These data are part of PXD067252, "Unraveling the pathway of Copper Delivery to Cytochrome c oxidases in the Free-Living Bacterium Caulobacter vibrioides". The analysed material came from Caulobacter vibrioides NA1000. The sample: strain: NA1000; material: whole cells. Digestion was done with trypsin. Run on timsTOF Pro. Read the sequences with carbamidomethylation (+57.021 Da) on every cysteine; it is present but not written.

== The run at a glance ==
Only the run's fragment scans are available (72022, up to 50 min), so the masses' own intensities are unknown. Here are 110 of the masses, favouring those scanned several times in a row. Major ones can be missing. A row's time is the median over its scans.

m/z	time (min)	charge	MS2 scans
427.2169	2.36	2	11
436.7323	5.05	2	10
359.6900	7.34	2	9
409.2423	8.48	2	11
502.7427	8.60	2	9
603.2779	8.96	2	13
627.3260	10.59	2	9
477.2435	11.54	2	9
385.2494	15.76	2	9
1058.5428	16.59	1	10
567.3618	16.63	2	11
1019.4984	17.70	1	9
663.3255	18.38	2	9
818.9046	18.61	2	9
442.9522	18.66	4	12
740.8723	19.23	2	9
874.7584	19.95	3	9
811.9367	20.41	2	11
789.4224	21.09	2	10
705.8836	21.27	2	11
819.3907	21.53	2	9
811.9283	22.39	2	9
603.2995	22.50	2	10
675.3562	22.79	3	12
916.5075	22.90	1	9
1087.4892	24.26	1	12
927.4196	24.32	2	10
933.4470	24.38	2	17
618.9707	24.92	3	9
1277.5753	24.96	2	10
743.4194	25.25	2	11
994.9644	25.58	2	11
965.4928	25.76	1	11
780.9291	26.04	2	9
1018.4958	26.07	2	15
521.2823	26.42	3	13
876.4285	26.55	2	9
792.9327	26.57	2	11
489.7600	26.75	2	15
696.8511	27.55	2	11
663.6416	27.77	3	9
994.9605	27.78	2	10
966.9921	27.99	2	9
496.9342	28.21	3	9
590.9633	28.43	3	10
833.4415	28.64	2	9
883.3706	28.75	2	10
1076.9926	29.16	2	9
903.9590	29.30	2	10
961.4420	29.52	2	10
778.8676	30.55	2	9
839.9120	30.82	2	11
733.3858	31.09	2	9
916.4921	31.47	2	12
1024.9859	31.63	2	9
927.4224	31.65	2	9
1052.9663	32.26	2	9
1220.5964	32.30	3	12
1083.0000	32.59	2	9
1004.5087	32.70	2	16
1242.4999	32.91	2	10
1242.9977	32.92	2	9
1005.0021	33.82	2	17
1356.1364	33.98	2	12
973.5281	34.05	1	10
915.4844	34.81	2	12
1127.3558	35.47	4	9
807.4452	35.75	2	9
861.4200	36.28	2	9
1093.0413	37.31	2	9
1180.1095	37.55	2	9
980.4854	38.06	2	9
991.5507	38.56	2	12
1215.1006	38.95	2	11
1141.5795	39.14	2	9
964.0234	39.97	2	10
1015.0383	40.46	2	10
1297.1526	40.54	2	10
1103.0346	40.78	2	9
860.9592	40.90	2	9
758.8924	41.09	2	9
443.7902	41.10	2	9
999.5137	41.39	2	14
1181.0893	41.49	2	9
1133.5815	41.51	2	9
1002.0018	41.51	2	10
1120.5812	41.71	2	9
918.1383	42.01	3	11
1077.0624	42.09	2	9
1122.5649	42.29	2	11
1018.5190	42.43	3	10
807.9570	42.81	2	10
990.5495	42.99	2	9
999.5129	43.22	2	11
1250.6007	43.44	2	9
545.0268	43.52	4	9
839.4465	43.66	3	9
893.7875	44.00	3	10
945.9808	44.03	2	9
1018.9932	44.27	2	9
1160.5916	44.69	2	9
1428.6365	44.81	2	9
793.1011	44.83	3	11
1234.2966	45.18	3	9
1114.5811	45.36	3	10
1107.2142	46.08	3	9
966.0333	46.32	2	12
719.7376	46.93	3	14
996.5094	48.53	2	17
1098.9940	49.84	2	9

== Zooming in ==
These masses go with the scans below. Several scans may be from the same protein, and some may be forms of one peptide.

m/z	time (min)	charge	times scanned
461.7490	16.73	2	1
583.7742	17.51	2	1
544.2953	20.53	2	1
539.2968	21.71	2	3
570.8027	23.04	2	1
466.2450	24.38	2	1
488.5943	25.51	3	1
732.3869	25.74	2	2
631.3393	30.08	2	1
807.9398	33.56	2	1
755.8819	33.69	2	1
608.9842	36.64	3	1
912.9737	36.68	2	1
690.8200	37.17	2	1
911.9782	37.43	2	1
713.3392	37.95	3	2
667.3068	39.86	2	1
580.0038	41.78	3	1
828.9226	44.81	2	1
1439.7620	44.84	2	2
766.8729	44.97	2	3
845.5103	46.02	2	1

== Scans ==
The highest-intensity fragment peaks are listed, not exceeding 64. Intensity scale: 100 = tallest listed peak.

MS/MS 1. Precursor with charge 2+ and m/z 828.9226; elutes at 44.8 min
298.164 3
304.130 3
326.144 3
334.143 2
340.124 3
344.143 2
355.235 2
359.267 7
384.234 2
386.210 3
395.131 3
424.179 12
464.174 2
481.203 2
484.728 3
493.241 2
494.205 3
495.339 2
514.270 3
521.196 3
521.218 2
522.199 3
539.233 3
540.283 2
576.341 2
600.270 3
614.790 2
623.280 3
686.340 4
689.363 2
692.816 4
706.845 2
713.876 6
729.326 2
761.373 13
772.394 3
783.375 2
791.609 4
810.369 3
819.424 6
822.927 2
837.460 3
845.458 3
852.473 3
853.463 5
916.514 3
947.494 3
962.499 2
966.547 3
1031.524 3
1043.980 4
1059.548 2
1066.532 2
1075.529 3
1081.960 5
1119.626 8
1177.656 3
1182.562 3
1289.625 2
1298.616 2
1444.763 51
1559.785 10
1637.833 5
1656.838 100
What it could be: {"PDPNGGPGLYCAVIVK": 0.90}
Source protein: 2,3,4,5-tetrahydropyridine-2,6-dicarboxylate N-succinyltransferase (dapD, Q9ABE7)
Fragment annotation:
* 359.267 = y3 +IVK
* 852.473 = y7
* 1119.626 = y10 +PGL
* 1444.763 = y14
* 1559.785 = y15 +D
* 424.179 = b4
* 481.203 = b5 +G
* 464.174 = b5-NH3
* 521.196 = b6-NH3
* 1656.838 = p
* 326.144 = int(PNGG)
* 494.205 = int(GLYC)

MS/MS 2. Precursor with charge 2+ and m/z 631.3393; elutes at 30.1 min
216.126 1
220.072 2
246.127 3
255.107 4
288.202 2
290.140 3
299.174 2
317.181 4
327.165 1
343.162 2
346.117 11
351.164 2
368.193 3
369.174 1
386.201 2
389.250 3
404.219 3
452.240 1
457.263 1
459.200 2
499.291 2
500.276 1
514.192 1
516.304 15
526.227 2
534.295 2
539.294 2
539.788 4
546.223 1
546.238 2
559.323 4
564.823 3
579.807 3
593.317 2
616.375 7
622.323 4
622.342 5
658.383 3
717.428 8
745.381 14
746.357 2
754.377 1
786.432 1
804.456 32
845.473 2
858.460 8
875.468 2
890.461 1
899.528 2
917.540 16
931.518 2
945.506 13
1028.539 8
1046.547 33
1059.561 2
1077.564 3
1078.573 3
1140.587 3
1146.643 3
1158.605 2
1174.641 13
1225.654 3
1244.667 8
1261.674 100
What it could be: {"SKTSINDLLRD": 0.99}
Source protein: 2,3,4,5-tetrahydropyridine-2,6-dicarboxylate N-succinyltransferase (dapD, Q9ABE7)
Fragment annotation:
* 516.304 = y4
* 745.381 = y6 +ND
* 858.460 = y7 +I
* 945.506 = y8 +S
* 1046.547 = y9 +T
* 1174.641 = y10 +K
* 317.181 = b3 +SKT
* 404.219 = b4 +S
* 746.357 = b7 +IND
* 564.823 = b10^2 +LLR
* 1028.539 = y9-H2O
* 299.174 = b3-H2O
* 386.201 = b4-H2O
* 499.291 = b5-H2O
* 500.276 = b5-NH3
* 622.342 = p-H2O^2
* 1261.674 = p
* 343.162 = int(IND)

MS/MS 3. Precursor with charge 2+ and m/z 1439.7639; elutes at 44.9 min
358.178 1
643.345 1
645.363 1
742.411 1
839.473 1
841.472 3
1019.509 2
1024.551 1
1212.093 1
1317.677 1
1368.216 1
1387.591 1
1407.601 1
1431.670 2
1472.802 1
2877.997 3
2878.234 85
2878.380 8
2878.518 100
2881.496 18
What it could be: {"VPPYSVVVPGNLPDPNGGPGLYCAVIVK": 0.60}
Source protein: 2,3,4,5-tetrahydropyridine-2,6-dicarboxylate N-succinyltransferase (dapD, Q9ABE7), if the peptide is right
Fragment annotation:
* 1019.509 = y20^2
* 643.345 = b6
* 742.411 = b7 +V
* 841.472 = b8 +V
* 2878.518 = p

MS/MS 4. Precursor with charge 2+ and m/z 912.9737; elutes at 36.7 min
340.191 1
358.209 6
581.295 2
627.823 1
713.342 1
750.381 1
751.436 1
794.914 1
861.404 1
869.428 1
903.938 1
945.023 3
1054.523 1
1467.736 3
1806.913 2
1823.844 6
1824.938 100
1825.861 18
What it could be: {"SGALGGGVGPWWDKVPNK": 0.60}
Source protein: 2,3,4,5-tetrahydropyridine-2,6-dicarboxylate N-succinyltransferase (dapD, Q9ABE7), if the peptide is right
Fragment annotation:
* 358.209 = y3 +PNK
* 1467.736 = b15
* 581.295 = b8-H2O
* 1824.938 = p

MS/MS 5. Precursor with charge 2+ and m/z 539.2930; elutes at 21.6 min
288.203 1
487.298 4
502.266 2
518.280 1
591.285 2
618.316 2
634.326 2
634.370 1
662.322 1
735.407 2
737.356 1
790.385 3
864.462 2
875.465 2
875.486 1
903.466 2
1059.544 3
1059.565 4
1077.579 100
What it could be: {"GRETFAQLR": 0.90}
Source protein: protein-glutamate O-methyltransferase (CCNA_03586, A0A0H3CBZ1)
Fragment annotation:
* 288.203 = y2 +LR
* 487.298 = y4 +AQ
* 634.370 = y5 +F
* 735.407 = y6 +T
* 864.462 = y7 +E
* 591.285 = b5
* 662.322 = b6 +A
* 790.385 = b7 +Q
* 903.466 = b8 +L
* 502.266 = y8-NH3^2
* 634.326 = a6
* 1077.579 = p

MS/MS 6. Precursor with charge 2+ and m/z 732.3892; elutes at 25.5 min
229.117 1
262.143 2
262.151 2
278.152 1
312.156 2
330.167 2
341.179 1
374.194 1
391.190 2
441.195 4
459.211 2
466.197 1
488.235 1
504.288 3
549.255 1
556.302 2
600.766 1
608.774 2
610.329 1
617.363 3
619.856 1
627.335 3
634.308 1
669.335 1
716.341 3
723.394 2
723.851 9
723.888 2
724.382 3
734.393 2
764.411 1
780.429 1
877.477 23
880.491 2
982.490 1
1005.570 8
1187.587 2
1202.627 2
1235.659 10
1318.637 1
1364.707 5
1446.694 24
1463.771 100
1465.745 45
What it could be: {"VETEKPYLIESR": 0.99}
Source protein: protein-glutamate O-methyltransferase (CCNA_03586, A0A0H3CBZ1)
Fragment annotation:
* 262.151 = y2 +SR
* 391.190 = y3 +E
* 617.363 = y5 +LI
* 780.429 = y6 +Y
* 877.477 = y7 +P
* 1005.570 = y8 +K
* 1235.659 = y10 +TE
* 1364.707 = y11 +E
* 229.117 = b2 +VE
* 330.167 = b3 +T
* 459.211 = b4 +E
* 1202.627 = b10
* 312.156 = b3-H2O
* 441.195 = b4-H2O
* 723.394 = p-H2O^2
* 723.888 = p-NH3^2
* 1463.771 = p
* 488.235 = int(ETEK)

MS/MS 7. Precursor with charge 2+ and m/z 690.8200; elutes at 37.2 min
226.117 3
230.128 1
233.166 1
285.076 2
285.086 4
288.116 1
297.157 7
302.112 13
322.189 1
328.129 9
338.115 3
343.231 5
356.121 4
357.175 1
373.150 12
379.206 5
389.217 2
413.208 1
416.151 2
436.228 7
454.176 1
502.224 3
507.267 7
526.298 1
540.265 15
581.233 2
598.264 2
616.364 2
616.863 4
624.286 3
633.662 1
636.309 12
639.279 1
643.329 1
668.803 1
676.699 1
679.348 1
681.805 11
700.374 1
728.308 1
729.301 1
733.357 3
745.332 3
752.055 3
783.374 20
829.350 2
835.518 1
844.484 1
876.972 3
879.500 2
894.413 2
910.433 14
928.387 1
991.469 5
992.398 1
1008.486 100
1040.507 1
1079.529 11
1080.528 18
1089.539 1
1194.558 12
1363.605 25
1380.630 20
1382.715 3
What it could be: {"WDAPQFEAGGFR": 0.99}
Source protein: 2,3,4,5-tetrahydropyridine-2,6-dicarboxylate N-succinyltransferase (dapD, Q9ABE7)
Fragment annotation:
* 322.189 = y2 +FR
* 379.206 = y3 +G
* 436.228 = y4 +G
* 507.267 = y5 +A
* 636.309 = y6 +E
* 783.374 = y7 +F
* 1008.486 = y9 +PQ
* 1079.529 = y10 +A
* 540.265 = y10^2
* 1194.558 = y11 +D
* 302.112 = b2 +WD
* 373.150 = b3 +A
* 598.264 = b5 +PQ
* 745.332 = b6 +F
* 894.413 = y8-NH3
* 991.469 = y9-NH3
* 581.233 = b5-NH3
* 728.308 = b6-NH3
* 928.387 = b8-NH3
* 681.805 = p-H2O^2
* 1380.630 = p
* 226.117 = int(PQ)
* 297.157 = int(APQ)

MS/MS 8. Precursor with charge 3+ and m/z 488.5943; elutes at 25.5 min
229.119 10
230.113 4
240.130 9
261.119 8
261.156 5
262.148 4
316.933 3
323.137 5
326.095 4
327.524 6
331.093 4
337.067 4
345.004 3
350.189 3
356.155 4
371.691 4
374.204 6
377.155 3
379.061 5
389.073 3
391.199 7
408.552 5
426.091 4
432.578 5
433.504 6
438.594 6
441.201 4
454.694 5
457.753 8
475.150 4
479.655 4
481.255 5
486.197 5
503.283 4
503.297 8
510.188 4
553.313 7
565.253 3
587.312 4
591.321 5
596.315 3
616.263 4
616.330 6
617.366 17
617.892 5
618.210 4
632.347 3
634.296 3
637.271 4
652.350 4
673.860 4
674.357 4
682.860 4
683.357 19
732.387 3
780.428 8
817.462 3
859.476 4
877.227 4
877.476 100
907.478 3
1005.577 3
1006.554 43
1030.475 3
Same neutral mass as scan 6, in a different charge state and at about the same time. Shared peaks include scan 6's b2, y2, y3, y5, y6, y7 and y8.
What it could be: {"VETEKPYLIESR": 0.99}
Source protein: protein-glutamate O-methyltransferase (CCNA_03586, A0A0H3CBZ1)
Fragment annotation:
* 262.148 = y2 +SR
* 391.199 = y3 +E
* 617.366 = y5 +LI
* 780.428 = y6 +Y
* 877.476 = y7 +P
* 1005.577 = y8 +K
* 503.283 = y8^2
* 682.860 = y11^2 +ETE
* 229.119 = b2 +VE
* 587.312 = b5 +TEK
* 859.476 = y7-H2O
* 673.860 = y11-H2O^2
* 441.201 = b4-H2O
* 674.357 = y11-H2O^2 13C

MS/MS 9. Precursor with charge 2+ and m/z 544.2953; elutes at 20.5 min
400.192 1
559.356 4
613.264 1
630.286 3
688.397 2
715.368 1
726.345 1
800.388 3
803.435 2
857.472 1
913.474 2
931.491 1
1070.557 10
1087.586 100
What it could be: {"RQDETLGLR": 0.90}
Source protein: Endonuclease/exonuclease/phosphatase family protein (CCNA_01656, A0A0H3C8H1)
Fragment annotation:
* 559.356 = y5
* 688.397 = y6 +E
* 803.435 = y7 +D
* 931.491 = y8 +Q
* 400.192 = b3 +RQD
* 630.286 = b5 +ET
* 800.388 = b7 +LG
* 913.474 = b8 +L
* 613.264 = b5-NH3
* 726.345 = b6-NH3
* 1087.586 = p

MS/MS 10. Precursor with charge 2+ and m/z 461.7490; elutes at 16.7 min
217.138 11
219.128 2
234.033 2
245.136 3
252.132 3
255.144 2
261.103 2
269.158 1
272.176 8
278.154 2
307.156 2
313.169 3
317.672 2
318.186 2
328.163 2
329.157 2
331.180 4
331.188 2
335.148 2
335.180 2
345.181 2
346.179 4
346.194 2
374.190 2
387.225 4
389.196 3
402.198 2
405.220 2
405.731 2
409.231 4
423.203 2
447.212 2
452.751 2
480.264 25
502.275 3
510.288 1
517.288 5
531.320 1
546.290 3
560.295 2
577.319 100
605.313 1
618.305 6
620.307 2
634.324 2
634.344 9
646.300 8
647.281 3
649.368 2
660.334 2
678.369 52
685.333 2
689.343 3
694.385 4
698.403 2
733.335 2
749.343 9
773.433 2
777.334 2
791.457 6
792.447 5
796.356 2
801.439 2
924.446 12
What it could be: {"MLTPAHPR": 0.99}
Source protein: DNA polymerase III, delta' subunit (CCNA_01899, A0A0H3C919)
Fragment annotation:
* 272.176 = y2 +PR
* 409.231 = y3 +H
* 480.264 = y4 +A
* 577.319 = y5 +P
* 678.369 = y6 +T
* 791.457 = y7 +L
* 245.136 = b2 +ML
* 346.179 = b3 +T
* 255.144 = y2-NH3
* 560.295 = y5-NH3
* 331.180 = y6-NH3^2
* 773.433 = y7-H2O
* 387.225 = y7-H2O^2
* 328.163 = b3-H2O
* 217.138 = a2
* 318.186 = a3
* 452.751 = p-H2O^2

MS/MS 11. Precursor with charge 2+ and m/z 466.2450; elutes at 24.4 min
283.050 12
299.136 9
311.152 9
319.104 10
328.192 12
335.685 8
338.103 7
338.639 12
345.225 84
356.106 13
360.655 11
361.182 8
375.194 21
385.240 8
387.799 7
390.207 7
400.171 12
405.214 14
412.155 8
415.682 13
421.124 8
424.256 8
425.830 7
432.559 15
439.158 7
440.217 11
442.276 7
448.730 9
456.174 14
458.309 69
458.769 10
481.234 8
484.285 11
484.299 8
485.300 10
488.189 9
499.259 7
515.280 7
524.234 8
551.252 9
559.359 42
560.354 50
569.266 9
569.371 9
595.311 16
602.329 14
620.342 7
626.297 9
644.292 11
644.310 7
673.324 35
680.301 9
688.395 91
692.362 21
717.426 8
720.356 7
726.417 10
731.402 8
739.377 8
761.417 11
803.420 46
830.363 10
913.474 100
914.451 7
Relative to scan 9, this peptide measures about 156.10 Da lighter. The peaks in common include scan 9's y5, y6 and y7. Moved by the same mass: scan 9's b7 to 644.292 (b6 here).
What it could be: {"QDETLGLR": 0.99}
Source protein: Endonuclease/exonuclease/phosphatase family protein (CCNA_01656, A0A0H3C8H1)
Fragment annotation:
* 345.225 = y3 +GLR
* 458.309 = y4 +L
* 559.359 = y5 +T
* 688.395 = y6 +E
* 803.420 = y7 +D
* 644.292 = b6
* 328.192 = y3-NH3
* 356.106 = b3-NH3
* 456.174 = b4-H2O
* 569.266 = b5-H2O
* 739.377 = b7-H2O

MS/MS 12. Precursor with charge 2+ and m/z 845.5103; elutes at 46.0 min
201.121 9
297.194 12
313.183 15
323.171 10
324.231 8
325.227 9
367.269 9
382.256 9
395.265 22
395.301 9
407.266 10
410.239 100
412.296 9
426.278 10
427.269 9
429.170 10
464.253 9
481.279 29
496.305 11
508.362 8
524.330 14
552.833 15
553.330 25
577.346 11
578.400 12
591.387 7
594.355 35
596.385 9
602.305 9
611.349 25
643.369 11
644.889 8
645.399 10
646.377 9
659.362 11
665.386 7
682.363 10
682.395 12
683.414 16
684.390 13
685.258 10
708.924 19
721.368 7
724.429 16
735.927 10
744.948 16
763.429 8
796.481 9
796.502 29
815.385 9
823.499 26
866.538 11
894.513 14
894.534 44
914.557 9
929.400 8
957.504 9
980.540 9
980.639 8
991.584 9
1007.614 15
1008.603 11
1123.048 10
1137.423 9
What it could be: {"LAPLLTDAVLPALQALA": 0.90}
Source protein: Phosphohydrolase, MutT/nudix family (CCNA_01408, A0A0H3C7V2)
Fragment annotation:
* 683.414 = y7
* 796.502 = y8 +L
* 395.265 = b4
* 508.362 = b5 +L
* 724.429 = b7 +TD
* 894.534 = b9 +AV
* 1007.614 = b10 +L
* 591.387 = b6-H2O
* 866.538 = a9

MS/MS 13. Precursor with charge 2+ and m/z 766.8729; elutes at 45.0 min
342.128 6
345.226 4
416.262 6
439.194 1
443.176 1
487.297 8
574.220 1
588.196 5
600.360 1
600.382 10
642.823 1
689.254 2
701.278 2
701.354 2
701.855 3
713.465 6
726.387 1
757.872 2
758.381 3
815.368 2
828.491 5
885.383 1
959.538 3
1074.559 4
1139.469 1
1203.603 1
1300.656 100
What it could be: {"MTPEDMDLLAALGR": 0.99}
Source protein: protein-glutamate O-methyltransferase (CCNA_03586, A0A0H3CBZ1)
Fragment annotation:
* 345.226 = y3 +LGR
* 416.262 = y4 +A
* 487.297 = y5 +A
* 600.382 = y6 +L
* 713.465 = y7 +L
* 828.491 = y8 +D
* 959.538 = y9 +M
* 1074.559 = y10 +D
* 1203.603 = y11 +E
* 1300.656 = y12 +P
* 701.354 = y13^2 +T
* 574.220 = b5
* 757.872 = p-H2O^2
* 342.128 = int(PED)
* 443.176 = int(TPED)
* 588.196 = int(PEDMD)
* 701.278 = int(PEDMDL)
* 758.381 = p-H2O^2 13C

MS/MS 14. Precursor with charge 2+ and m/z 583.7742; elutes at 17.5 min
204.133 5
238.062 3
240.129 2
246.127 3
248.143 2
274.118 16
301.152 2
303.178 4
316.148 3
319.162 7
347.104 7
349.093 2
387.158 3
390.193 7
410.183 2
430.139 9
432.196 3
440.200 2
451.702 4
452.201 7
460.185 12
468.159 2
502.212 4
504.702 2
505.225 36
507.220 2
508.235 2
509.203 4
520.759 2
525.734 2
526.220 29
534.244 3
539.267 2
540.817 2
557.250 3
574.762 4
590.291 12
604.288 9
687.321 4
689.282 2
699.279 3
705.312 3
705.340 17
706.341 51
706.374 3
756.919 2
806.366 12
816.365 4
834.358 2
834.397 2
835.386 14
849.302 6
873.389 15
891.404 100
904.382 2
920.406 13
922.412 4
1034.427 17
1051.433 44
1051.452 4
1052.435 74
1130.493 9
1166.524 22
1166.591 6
What it could be: {"VFNTDGTEQR": 0.90}
Source protein: GT2 family glycosyltransferase (CCNA_02158, A0A0H3CBA3)
Fragment annotation:
* 303.178 = y2 +QR
* 590.291 = y5 +GTE
* 705.312 = y6 +D
* 806.366 = y7 +T
* 920.406 = y8 +N
* 534.244 = y9^2 +F
* 451.702 = y8-H2O^2
* 525.734 = y9-NH3^2

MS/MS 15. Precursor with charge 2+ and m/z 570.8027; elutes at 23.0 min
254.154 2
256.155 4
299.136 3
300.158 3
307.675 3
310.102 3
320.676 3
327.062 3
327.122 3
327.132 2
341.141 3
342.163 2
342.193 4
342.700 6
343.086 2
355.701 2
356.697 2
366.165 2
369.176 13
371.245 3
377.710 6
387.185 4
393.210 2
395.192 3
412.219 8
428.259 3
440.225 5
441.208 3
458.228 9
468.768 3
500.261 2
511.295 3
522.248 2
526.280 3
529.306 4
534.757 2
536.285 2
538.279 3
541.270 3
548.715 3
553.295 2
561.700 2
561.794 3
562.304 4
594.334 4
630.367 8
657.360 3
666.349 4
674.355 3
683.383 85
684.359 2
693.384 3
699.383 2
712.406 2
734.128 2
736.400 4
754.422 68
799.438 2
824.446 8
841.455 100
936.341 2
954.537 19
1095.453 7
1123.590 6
What it could be: {"ADISAAT(-18.01)TGPVR": 0.75, "ADISAATT(-18.01)GPVR": 0.10}
Too few site-determining ions to place the modification firmly.
Source protein: 2,3,4,5-tetrahydropyridine-2,6-dicarboxylate N-succinyltransferase (dapD, Q9ABE7)
Fragment annotation (top candidate):
* 371.245 = y3 +PVR
* 428.259 = y4 +G
* 529.306 = y5 +T
* 683.383 = y7 +AT(-18.01)
* 342.193 = y7^2
* 754.422 = y8 +A
* 377.710 = y8^2
* 841.455 = y9 +S
* 954.537 = y10 +I
* 300.158 = b3 +ADI
* 387.185 = b4 +S
* 458.228 = b5 +A
* 511.295 = y5-H2O
* 594.334 = y6-H2O
* 666.349 = y7-NH3
* 736.400 = y8-H2O
* 412.219 = y9-H2O^2
* 468.768 = y10-H2O^2
* 526.280 = y11-H2O^2
* 369.176 = b4-H2O
* 561.794 = p-H2O^2

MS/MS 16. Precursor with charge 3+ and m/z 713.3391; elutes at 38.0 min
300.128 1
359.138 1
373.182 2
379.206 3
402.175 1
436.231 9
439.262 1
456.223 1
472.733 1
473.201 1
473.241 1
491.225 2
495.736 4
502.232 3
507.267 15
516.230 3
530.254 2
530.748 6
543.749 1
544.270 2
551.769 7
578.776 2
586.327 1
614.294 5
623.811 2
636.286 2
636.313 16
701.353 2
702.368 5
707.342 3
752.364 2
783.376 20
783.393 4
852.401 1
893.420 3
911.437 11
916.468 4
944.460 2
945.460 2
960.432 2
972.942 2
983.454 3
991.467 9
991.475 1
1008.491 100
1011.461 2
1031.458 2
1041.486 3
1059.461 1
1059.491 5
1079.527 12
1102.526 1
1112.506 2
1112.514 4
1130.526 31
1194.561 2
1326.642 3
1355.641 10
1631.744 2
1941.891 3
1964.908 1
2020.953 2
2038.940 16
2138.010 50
Relative to scan 7, the neutral mass is about 757.37 Da heavier. Recurring here: that scan's y3, y4, y5, y6, y7, y9, y10 and y11. Moved by the same mass: scan 7's b2 to 1059.491 (b9 here), b3 to 1130.526 (b10 here), b5 to 1355.641 (b12 here).
What it could be: {"VPNKFDGWDAPQFEAGGFR": 0.99}
Source protein: 2,3,4,5-tetrahydropyridine-2,6-dicarboxylate N-succinyltransferase (dapD, Q9ABE7)
Fragment annotation:
* 379.206 = y3 +GFR
* 436.231 = y4 +G
* 507.267 = y5 +A
* 636.313 = y6 +E
* 783.376 = y7 +F
* 911.437 = y8 +Q
* 456.223 = y8^2
* 1008.491 = y9 +P
* 1079.527 = y10 +A
* 1194.561 = y11 +D
* 1941.891 = y17
* 2038.940 = y18 +P
* 439.262 = b4
* 586.327 = b5 +F
* 701.353 = b6 +D
* 944.460 = b8 +GW
* 472.733 = b8^2
* 1059.491 = b9 +D
* 530.254 = b9^2
* 1130.526 = b10 +A
* 614.294 = b11^2 +P
* 1355.641 = b12 +Q
* 1631.744 = b14 +FE
* 893.420 = y8-H2O
* 991.467 = y9-NH3
* 495.736 = y9-H2O^2
* 2020.953 = y18-H2O
* 1011.461 = y18-NH3^2
* 1041.486 = b9-H2O
* 1112.514 = b10-H2O
* 916.468 = a8
* 1102.526 = a10
* 707.342 = p-H2O^3
* 2138.010 = p
* 502.232 = int(PQFE)
* 945.460 = b8 13C

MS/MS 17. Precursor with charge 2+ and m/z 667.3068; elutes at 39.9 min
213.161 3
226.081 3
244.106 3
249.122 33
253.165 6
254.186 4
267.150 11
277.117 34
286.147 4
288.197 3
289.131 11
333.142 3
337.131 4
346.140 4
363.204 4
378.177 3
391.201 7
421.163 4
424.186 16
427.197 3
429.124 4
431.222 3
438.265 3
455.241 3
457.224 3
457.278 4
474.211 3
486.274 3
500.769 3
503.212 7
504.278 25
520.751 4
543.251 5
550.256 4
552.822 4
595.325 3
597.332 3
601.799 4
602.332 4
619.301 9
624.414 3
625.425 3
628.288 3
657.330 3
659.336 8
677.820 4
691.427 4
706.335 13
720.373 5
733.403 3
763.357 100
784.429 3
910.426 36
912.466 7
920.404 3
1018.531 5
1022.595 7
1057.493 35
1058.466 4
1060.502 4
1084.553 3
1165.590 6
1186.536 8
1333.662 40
What it could be: {"FEFFGSDLSER": 0.99}
Source protein: protein-glutamate O-methyltransferase (CCNA_03586, A0A0H3CBZ1)
Fragment annotation:
* 504.278 = y4
* 619.301 = y5 +D
* 706.335 = y6 +S
* 763.357 = y7 +G
* 910.426 = y8 +F
* 1057.493 = y9 +F
* 1186.536 = y10 +E
* 277.117 = b2 +FE
* 424.186 = b3 +F
* 249.122 = a2

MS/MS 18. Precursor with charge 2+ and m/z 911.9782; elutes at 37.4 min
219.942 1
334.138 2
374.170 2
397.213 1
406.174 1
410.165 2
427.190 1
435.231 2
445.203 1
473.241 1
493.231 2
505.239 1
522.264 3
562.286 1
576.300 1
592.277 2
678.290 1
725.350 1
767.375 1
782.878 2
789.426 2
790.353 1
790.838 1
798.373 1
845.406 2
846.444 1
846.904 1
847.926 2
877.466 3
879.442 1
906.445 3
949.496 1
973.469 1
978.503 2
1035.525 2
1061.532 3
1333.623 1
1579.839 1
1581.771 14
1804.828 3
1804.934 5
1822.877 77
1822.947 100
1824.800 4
What it could be: {"KLPEFFANSPAVSPYR": 0.90}
Source protein: DNA polymerase III, delta' subunit (CCNA_01899, A0A0H3C919)
Fragment annotation:
* 435.231 = y3 +PYR
* 522.264 = y4 +S
* 789.426 = y7 +PAV
* 1061.532 = y10 +ANS
* 1581.771 = y14
* 847.926 = y15^2 +L
* 505.239 = y4-NH3
* 973.469 = y9-NH3
* 782.878 = y14-NH3^2
* 1822.947 = p

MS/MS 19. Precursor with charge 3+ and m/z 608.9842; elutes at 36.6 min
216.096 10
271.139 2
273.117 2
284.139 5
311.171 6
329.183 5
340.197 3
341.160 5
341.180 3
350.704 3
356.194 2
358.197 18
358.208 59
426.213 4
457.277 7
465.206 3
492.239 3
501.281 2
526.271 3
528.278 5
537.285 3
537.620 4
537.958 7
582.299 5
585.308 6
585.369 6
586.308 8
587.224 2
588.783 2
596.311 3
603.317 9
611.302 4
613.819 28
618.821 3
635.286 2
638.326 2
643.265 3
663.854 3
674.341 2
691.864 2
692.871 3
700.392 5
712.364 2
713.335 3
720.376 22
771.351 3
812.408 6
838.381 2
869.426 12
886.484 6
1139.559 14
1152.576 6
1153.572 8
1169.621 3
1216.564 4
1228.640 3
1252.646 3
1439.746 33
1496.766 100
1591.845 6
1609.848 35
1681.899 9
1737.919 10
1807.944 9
What it could be: {"SGALGGGVGPWWDKVPNK": 0.99}
Source protein: 2,3,4,5-tetrahydropyridine-2,6-dicarboxylate N-succinyltransferase (dapD, Q9ABE7)
Fragment annotation:
* 358.208 = y3 +PNK
* 457.277 = y4 +V
* 585.369 = y5 +K
* 700.392 = y6 +D
* 350.704 = y6^2
* 886.484 = y7 +W
* 1169.621 = y9 +PW
* 585.308 = y9^2
* 613.819 = y10^2 +G
* 691.864 = y12^2 +GV
* 1439.746 = y13 +G
* 720.376 = y13^2
* 1496.766 = y14 +G
* 1609.848 = y15 +L
* 537.285 = y15^3
* 1737.919 = y17 +GA
* 216.096 = b3 +SGA
* 329.183 = b4 +L
* 340.197 = y3-H2O
* 341.180 = y3-NH3
* 528.278 = y8-NH3^2
* 1152.576 = y9-NH3
* 1591.845 = y15-H2O
* 311.171 = b4-H2O
* 638.326 = b9-H2O
* 603.317 = p-NH3^3
* 271.139 = int(GGGV)
* 284.139 = int(PW)
* 341.160 = int(GPW)
* 812.408 = int(PWWDKV)
* 537.620 = y15^3 13C

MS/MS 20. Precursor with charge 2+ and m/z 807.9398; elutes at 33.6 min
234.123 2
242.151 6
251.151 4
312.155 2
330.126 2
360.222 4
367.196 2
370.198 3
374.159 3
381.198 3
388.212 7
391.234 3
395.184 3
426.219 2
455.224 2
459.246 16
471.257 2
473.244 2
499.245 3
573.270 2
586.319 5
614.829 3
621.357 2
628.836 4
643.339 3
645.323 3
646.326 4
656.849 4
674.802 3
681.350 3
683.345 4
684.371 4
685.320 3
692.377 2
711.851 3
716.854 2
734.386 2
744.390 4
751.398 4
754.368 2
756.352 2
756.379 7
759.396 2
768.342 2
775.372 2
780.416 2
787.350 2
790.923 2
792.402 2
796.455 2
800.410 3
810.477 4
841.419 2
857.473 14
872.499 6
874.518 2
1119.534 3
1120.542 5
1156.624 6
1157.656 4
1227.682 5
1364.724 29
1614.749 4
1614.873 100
What it could be: {"LHHAWLLTGPEGVGK": 0.99}
Source protein: DNA polymerase III, delta' subunit (CCNA_01899, A0A0H3C919)
Fragment annotation:
* 360.222 = y4
* 586.319 = y6 +PE
* 643.339 = y7 +G
* 744.390 = y8 +T
* 857.473 = y9 +L
* 1156.624 = y11 +WL
* 1227.682 = y12 +A
* 1364.724 = y13 +H
* 751.398 = y14^2 +H
* 251.151 = b2 +LH
* 388.212 = b3 +H
* 459.246 = b4 +A
* 645.323 = b5 +W
* 656.849 = b12^2
* 471.257 = y5-H2O
* 370.198 = b3-H2O
* 1614.873 = p
* 395.184 = int(HAW)

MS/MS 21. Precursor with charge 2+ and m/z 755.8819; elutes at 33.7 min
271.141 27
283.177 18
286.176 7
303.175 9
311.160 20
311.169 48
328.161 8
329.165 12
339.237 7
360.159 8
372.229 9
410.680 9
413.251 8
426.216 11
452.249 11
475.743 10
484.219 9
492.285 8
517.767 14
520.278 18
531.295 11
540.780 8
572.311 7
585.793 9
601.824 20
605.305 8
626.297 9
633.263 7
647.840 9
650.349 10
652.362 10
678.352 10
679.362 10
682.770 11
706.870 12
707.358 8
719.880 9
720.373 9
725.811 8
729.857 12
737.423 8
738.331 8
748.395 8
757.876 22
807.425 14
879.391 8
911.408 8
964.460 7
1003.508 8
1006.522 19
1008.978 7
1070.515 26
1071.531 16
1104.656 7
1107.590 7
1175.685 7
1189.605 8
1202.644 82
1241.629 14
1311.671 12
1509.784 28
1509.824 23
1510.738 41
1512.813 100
What it could be: {"AQAGIYTQFEVQR": 0.45, "AQAGLYTQFEVQR": 0.45}
I/L variants: identical fragment masses.
Source protein: protein-glutamate O-methyltransferase (CCNA_03586, A0A0H3CBZ1)
Fragment annotation (top candidate):
* 303.175 = y2 +QR
* 531.295 = y4 +EV
* 678.352 = y5 +F
* 1070.515 = y8 +YTQ
* 1311.671 = y11 +AGI
* 720.373 = y12^2 +Q
* 271.141 = b3 +AQA
* 328.161 = b4 +G

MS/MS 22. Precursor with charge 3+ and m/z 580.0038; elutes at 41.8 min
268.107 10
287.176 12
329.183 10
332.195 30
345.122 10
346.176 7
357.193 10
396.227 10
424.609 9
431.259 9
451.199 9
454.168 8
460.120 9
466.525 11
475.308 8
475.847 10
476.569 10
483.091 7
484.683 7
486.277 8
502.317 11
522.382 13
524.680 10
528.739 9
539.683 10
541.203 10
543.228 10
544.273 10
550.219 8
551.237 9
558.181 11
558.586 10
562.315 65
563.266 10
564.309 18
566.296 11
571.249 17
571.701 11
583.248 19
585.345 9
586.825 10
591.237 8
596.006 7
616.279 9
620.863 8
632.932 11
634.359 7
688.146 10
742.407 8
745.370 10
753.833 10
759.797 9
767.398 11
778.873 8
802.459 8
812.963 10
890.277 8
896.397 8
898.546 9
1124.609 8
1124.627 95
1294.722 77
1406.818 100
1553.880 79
What it could be: {"IAFLGLPGAPEVELRR": 0.90}
Source protein: LacI-family transcriptional regulator SucR (CCNA_01195, A0A0H3C7J3)
Fragment annotation:
* 287.176 = y4^2
* 562.315 = y10^2
* 1406.818 = y13 +LGL
* 1553.880 = y14 +F
* 812.963 = y15^2 +A
* 332.195 = b3 +IAF
* 1294.722 = b13

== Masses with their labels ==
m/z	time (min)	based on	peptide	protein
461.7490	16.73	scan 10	MLTPAHPR	DNA polymerase III, delta' subunit (A0A0H3C919)
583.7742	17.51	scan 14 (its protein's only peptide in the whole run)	VFNTDGTEQR	GT2 family glycosyltransferase (A0A0H3CBA3) (rests on one peptide)
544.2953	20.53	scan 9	RQDETLGLR	Endonuclease/exonuclease/phosphatase family protein (A0A0H3C8H1)
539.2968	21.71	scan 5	GRETFAQLR	protein-glutamate O-methyltransferase (A0A0H3CBZ1)
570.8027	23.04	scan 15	ADISAAT(-18.01)TGPVR (site uncertain)	dapD
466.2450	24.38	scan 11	QDETLGLR	Endonuclease/exonuclease/phosphatase family protein (A0A0H3C8H1)
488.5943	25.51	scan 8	VETEKPYLIESR	protein-glutamate O-methyltransferase (A0A0H3CBZ1)
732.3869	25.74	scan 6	VETEKPYLIESR	protein-glutamate O-methyltransferase (A0A0H3CBZ1)
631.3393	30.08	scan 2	SKTSINDLLRD	dapD
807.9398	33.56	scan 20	LHHAWLLTGPEGVGK	DNA polymerase III, delta' subunit (A0A0H3C919)
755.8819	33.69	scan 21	AQAGIYTQFEVQR (I or L uncertain)	protein-glutamate O-methyltransferase (A0A0H3CBZ1)
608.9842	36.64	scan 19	SGALGGGVGPWWDKVPNK	dapD
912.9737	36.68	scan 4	SGALGGGVGPWWDKVPNK (uncertain)	dapD, if the peptide is right
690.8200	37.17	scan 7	WDAPQFEAGGFR	dapD
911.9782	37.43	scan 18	KLPEFFANSPAVSPYR	DNA polymerase III, delta' subunit (A0A0H3C919)
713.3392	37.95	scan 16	VPNKFDGWDAPQFEAGGFR	dapD
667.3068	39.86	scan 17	FEFFGSDLSER	protein-glutamate O-methyltransferase (A0A0H3CBZ1)
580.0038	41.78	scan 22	IAFLGLPGAPEVELRR	LacI-family transcriptional regulator SucR (A0A0H3C7J3)
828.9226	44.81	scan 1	PDPNGGPGLYCAVIVK	dapD
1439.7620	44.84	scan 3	VPPYSVVVPGNLPDPNGGPGLYCAVIVK (uncertain)	dapD, if the peptide is right
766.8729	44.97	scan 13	MTPEDMDLLAALGR	protein-glutamate O-methyltransferase (A0A0H3CBZ1)
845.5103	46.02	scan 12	LAPLLTDAVLPALQALA	Phosphohydrolase, MutT/nudix family (A0A0H3C7V2)

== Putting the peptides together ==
- Scans 1, 2, 7, 15, 16 and 19: 6 peptides of 2,3,4,5-tetrahydropyridine-2,6-dicarboxylate N-succinyltransferase (dapD, Q9ABE7). These scans cover residues 16-27, 76-108, 243-258 and 266-276 of its 276 residues. Scans 3 and 4 may belong here too.
- Scans 5, 6, 8, 13, 17 and 21: 5 peptides of protein-glutamate O-methyltransferase (CCNA_03586, A0A0H3CBZ1). These scans cover residues 1-14, 21-32, 78-86, 134-144 and 149-161 of its 276 residues.
- Scans 9 and 11: 2 peptides of Endonuclease/exonuclease/phosphatase family protein (CCNA_01656, A0A0H3C8H1). These scans cover residues 256-264 of its 325 residues.
- Scans 10, 18 and 20: 3 peptides of DNA polymerase III, delta' subunit (CCNA_01899, A0A0H3C919). These scans cover residues 2-9, 33-47 and 113-128 of its 336 residues.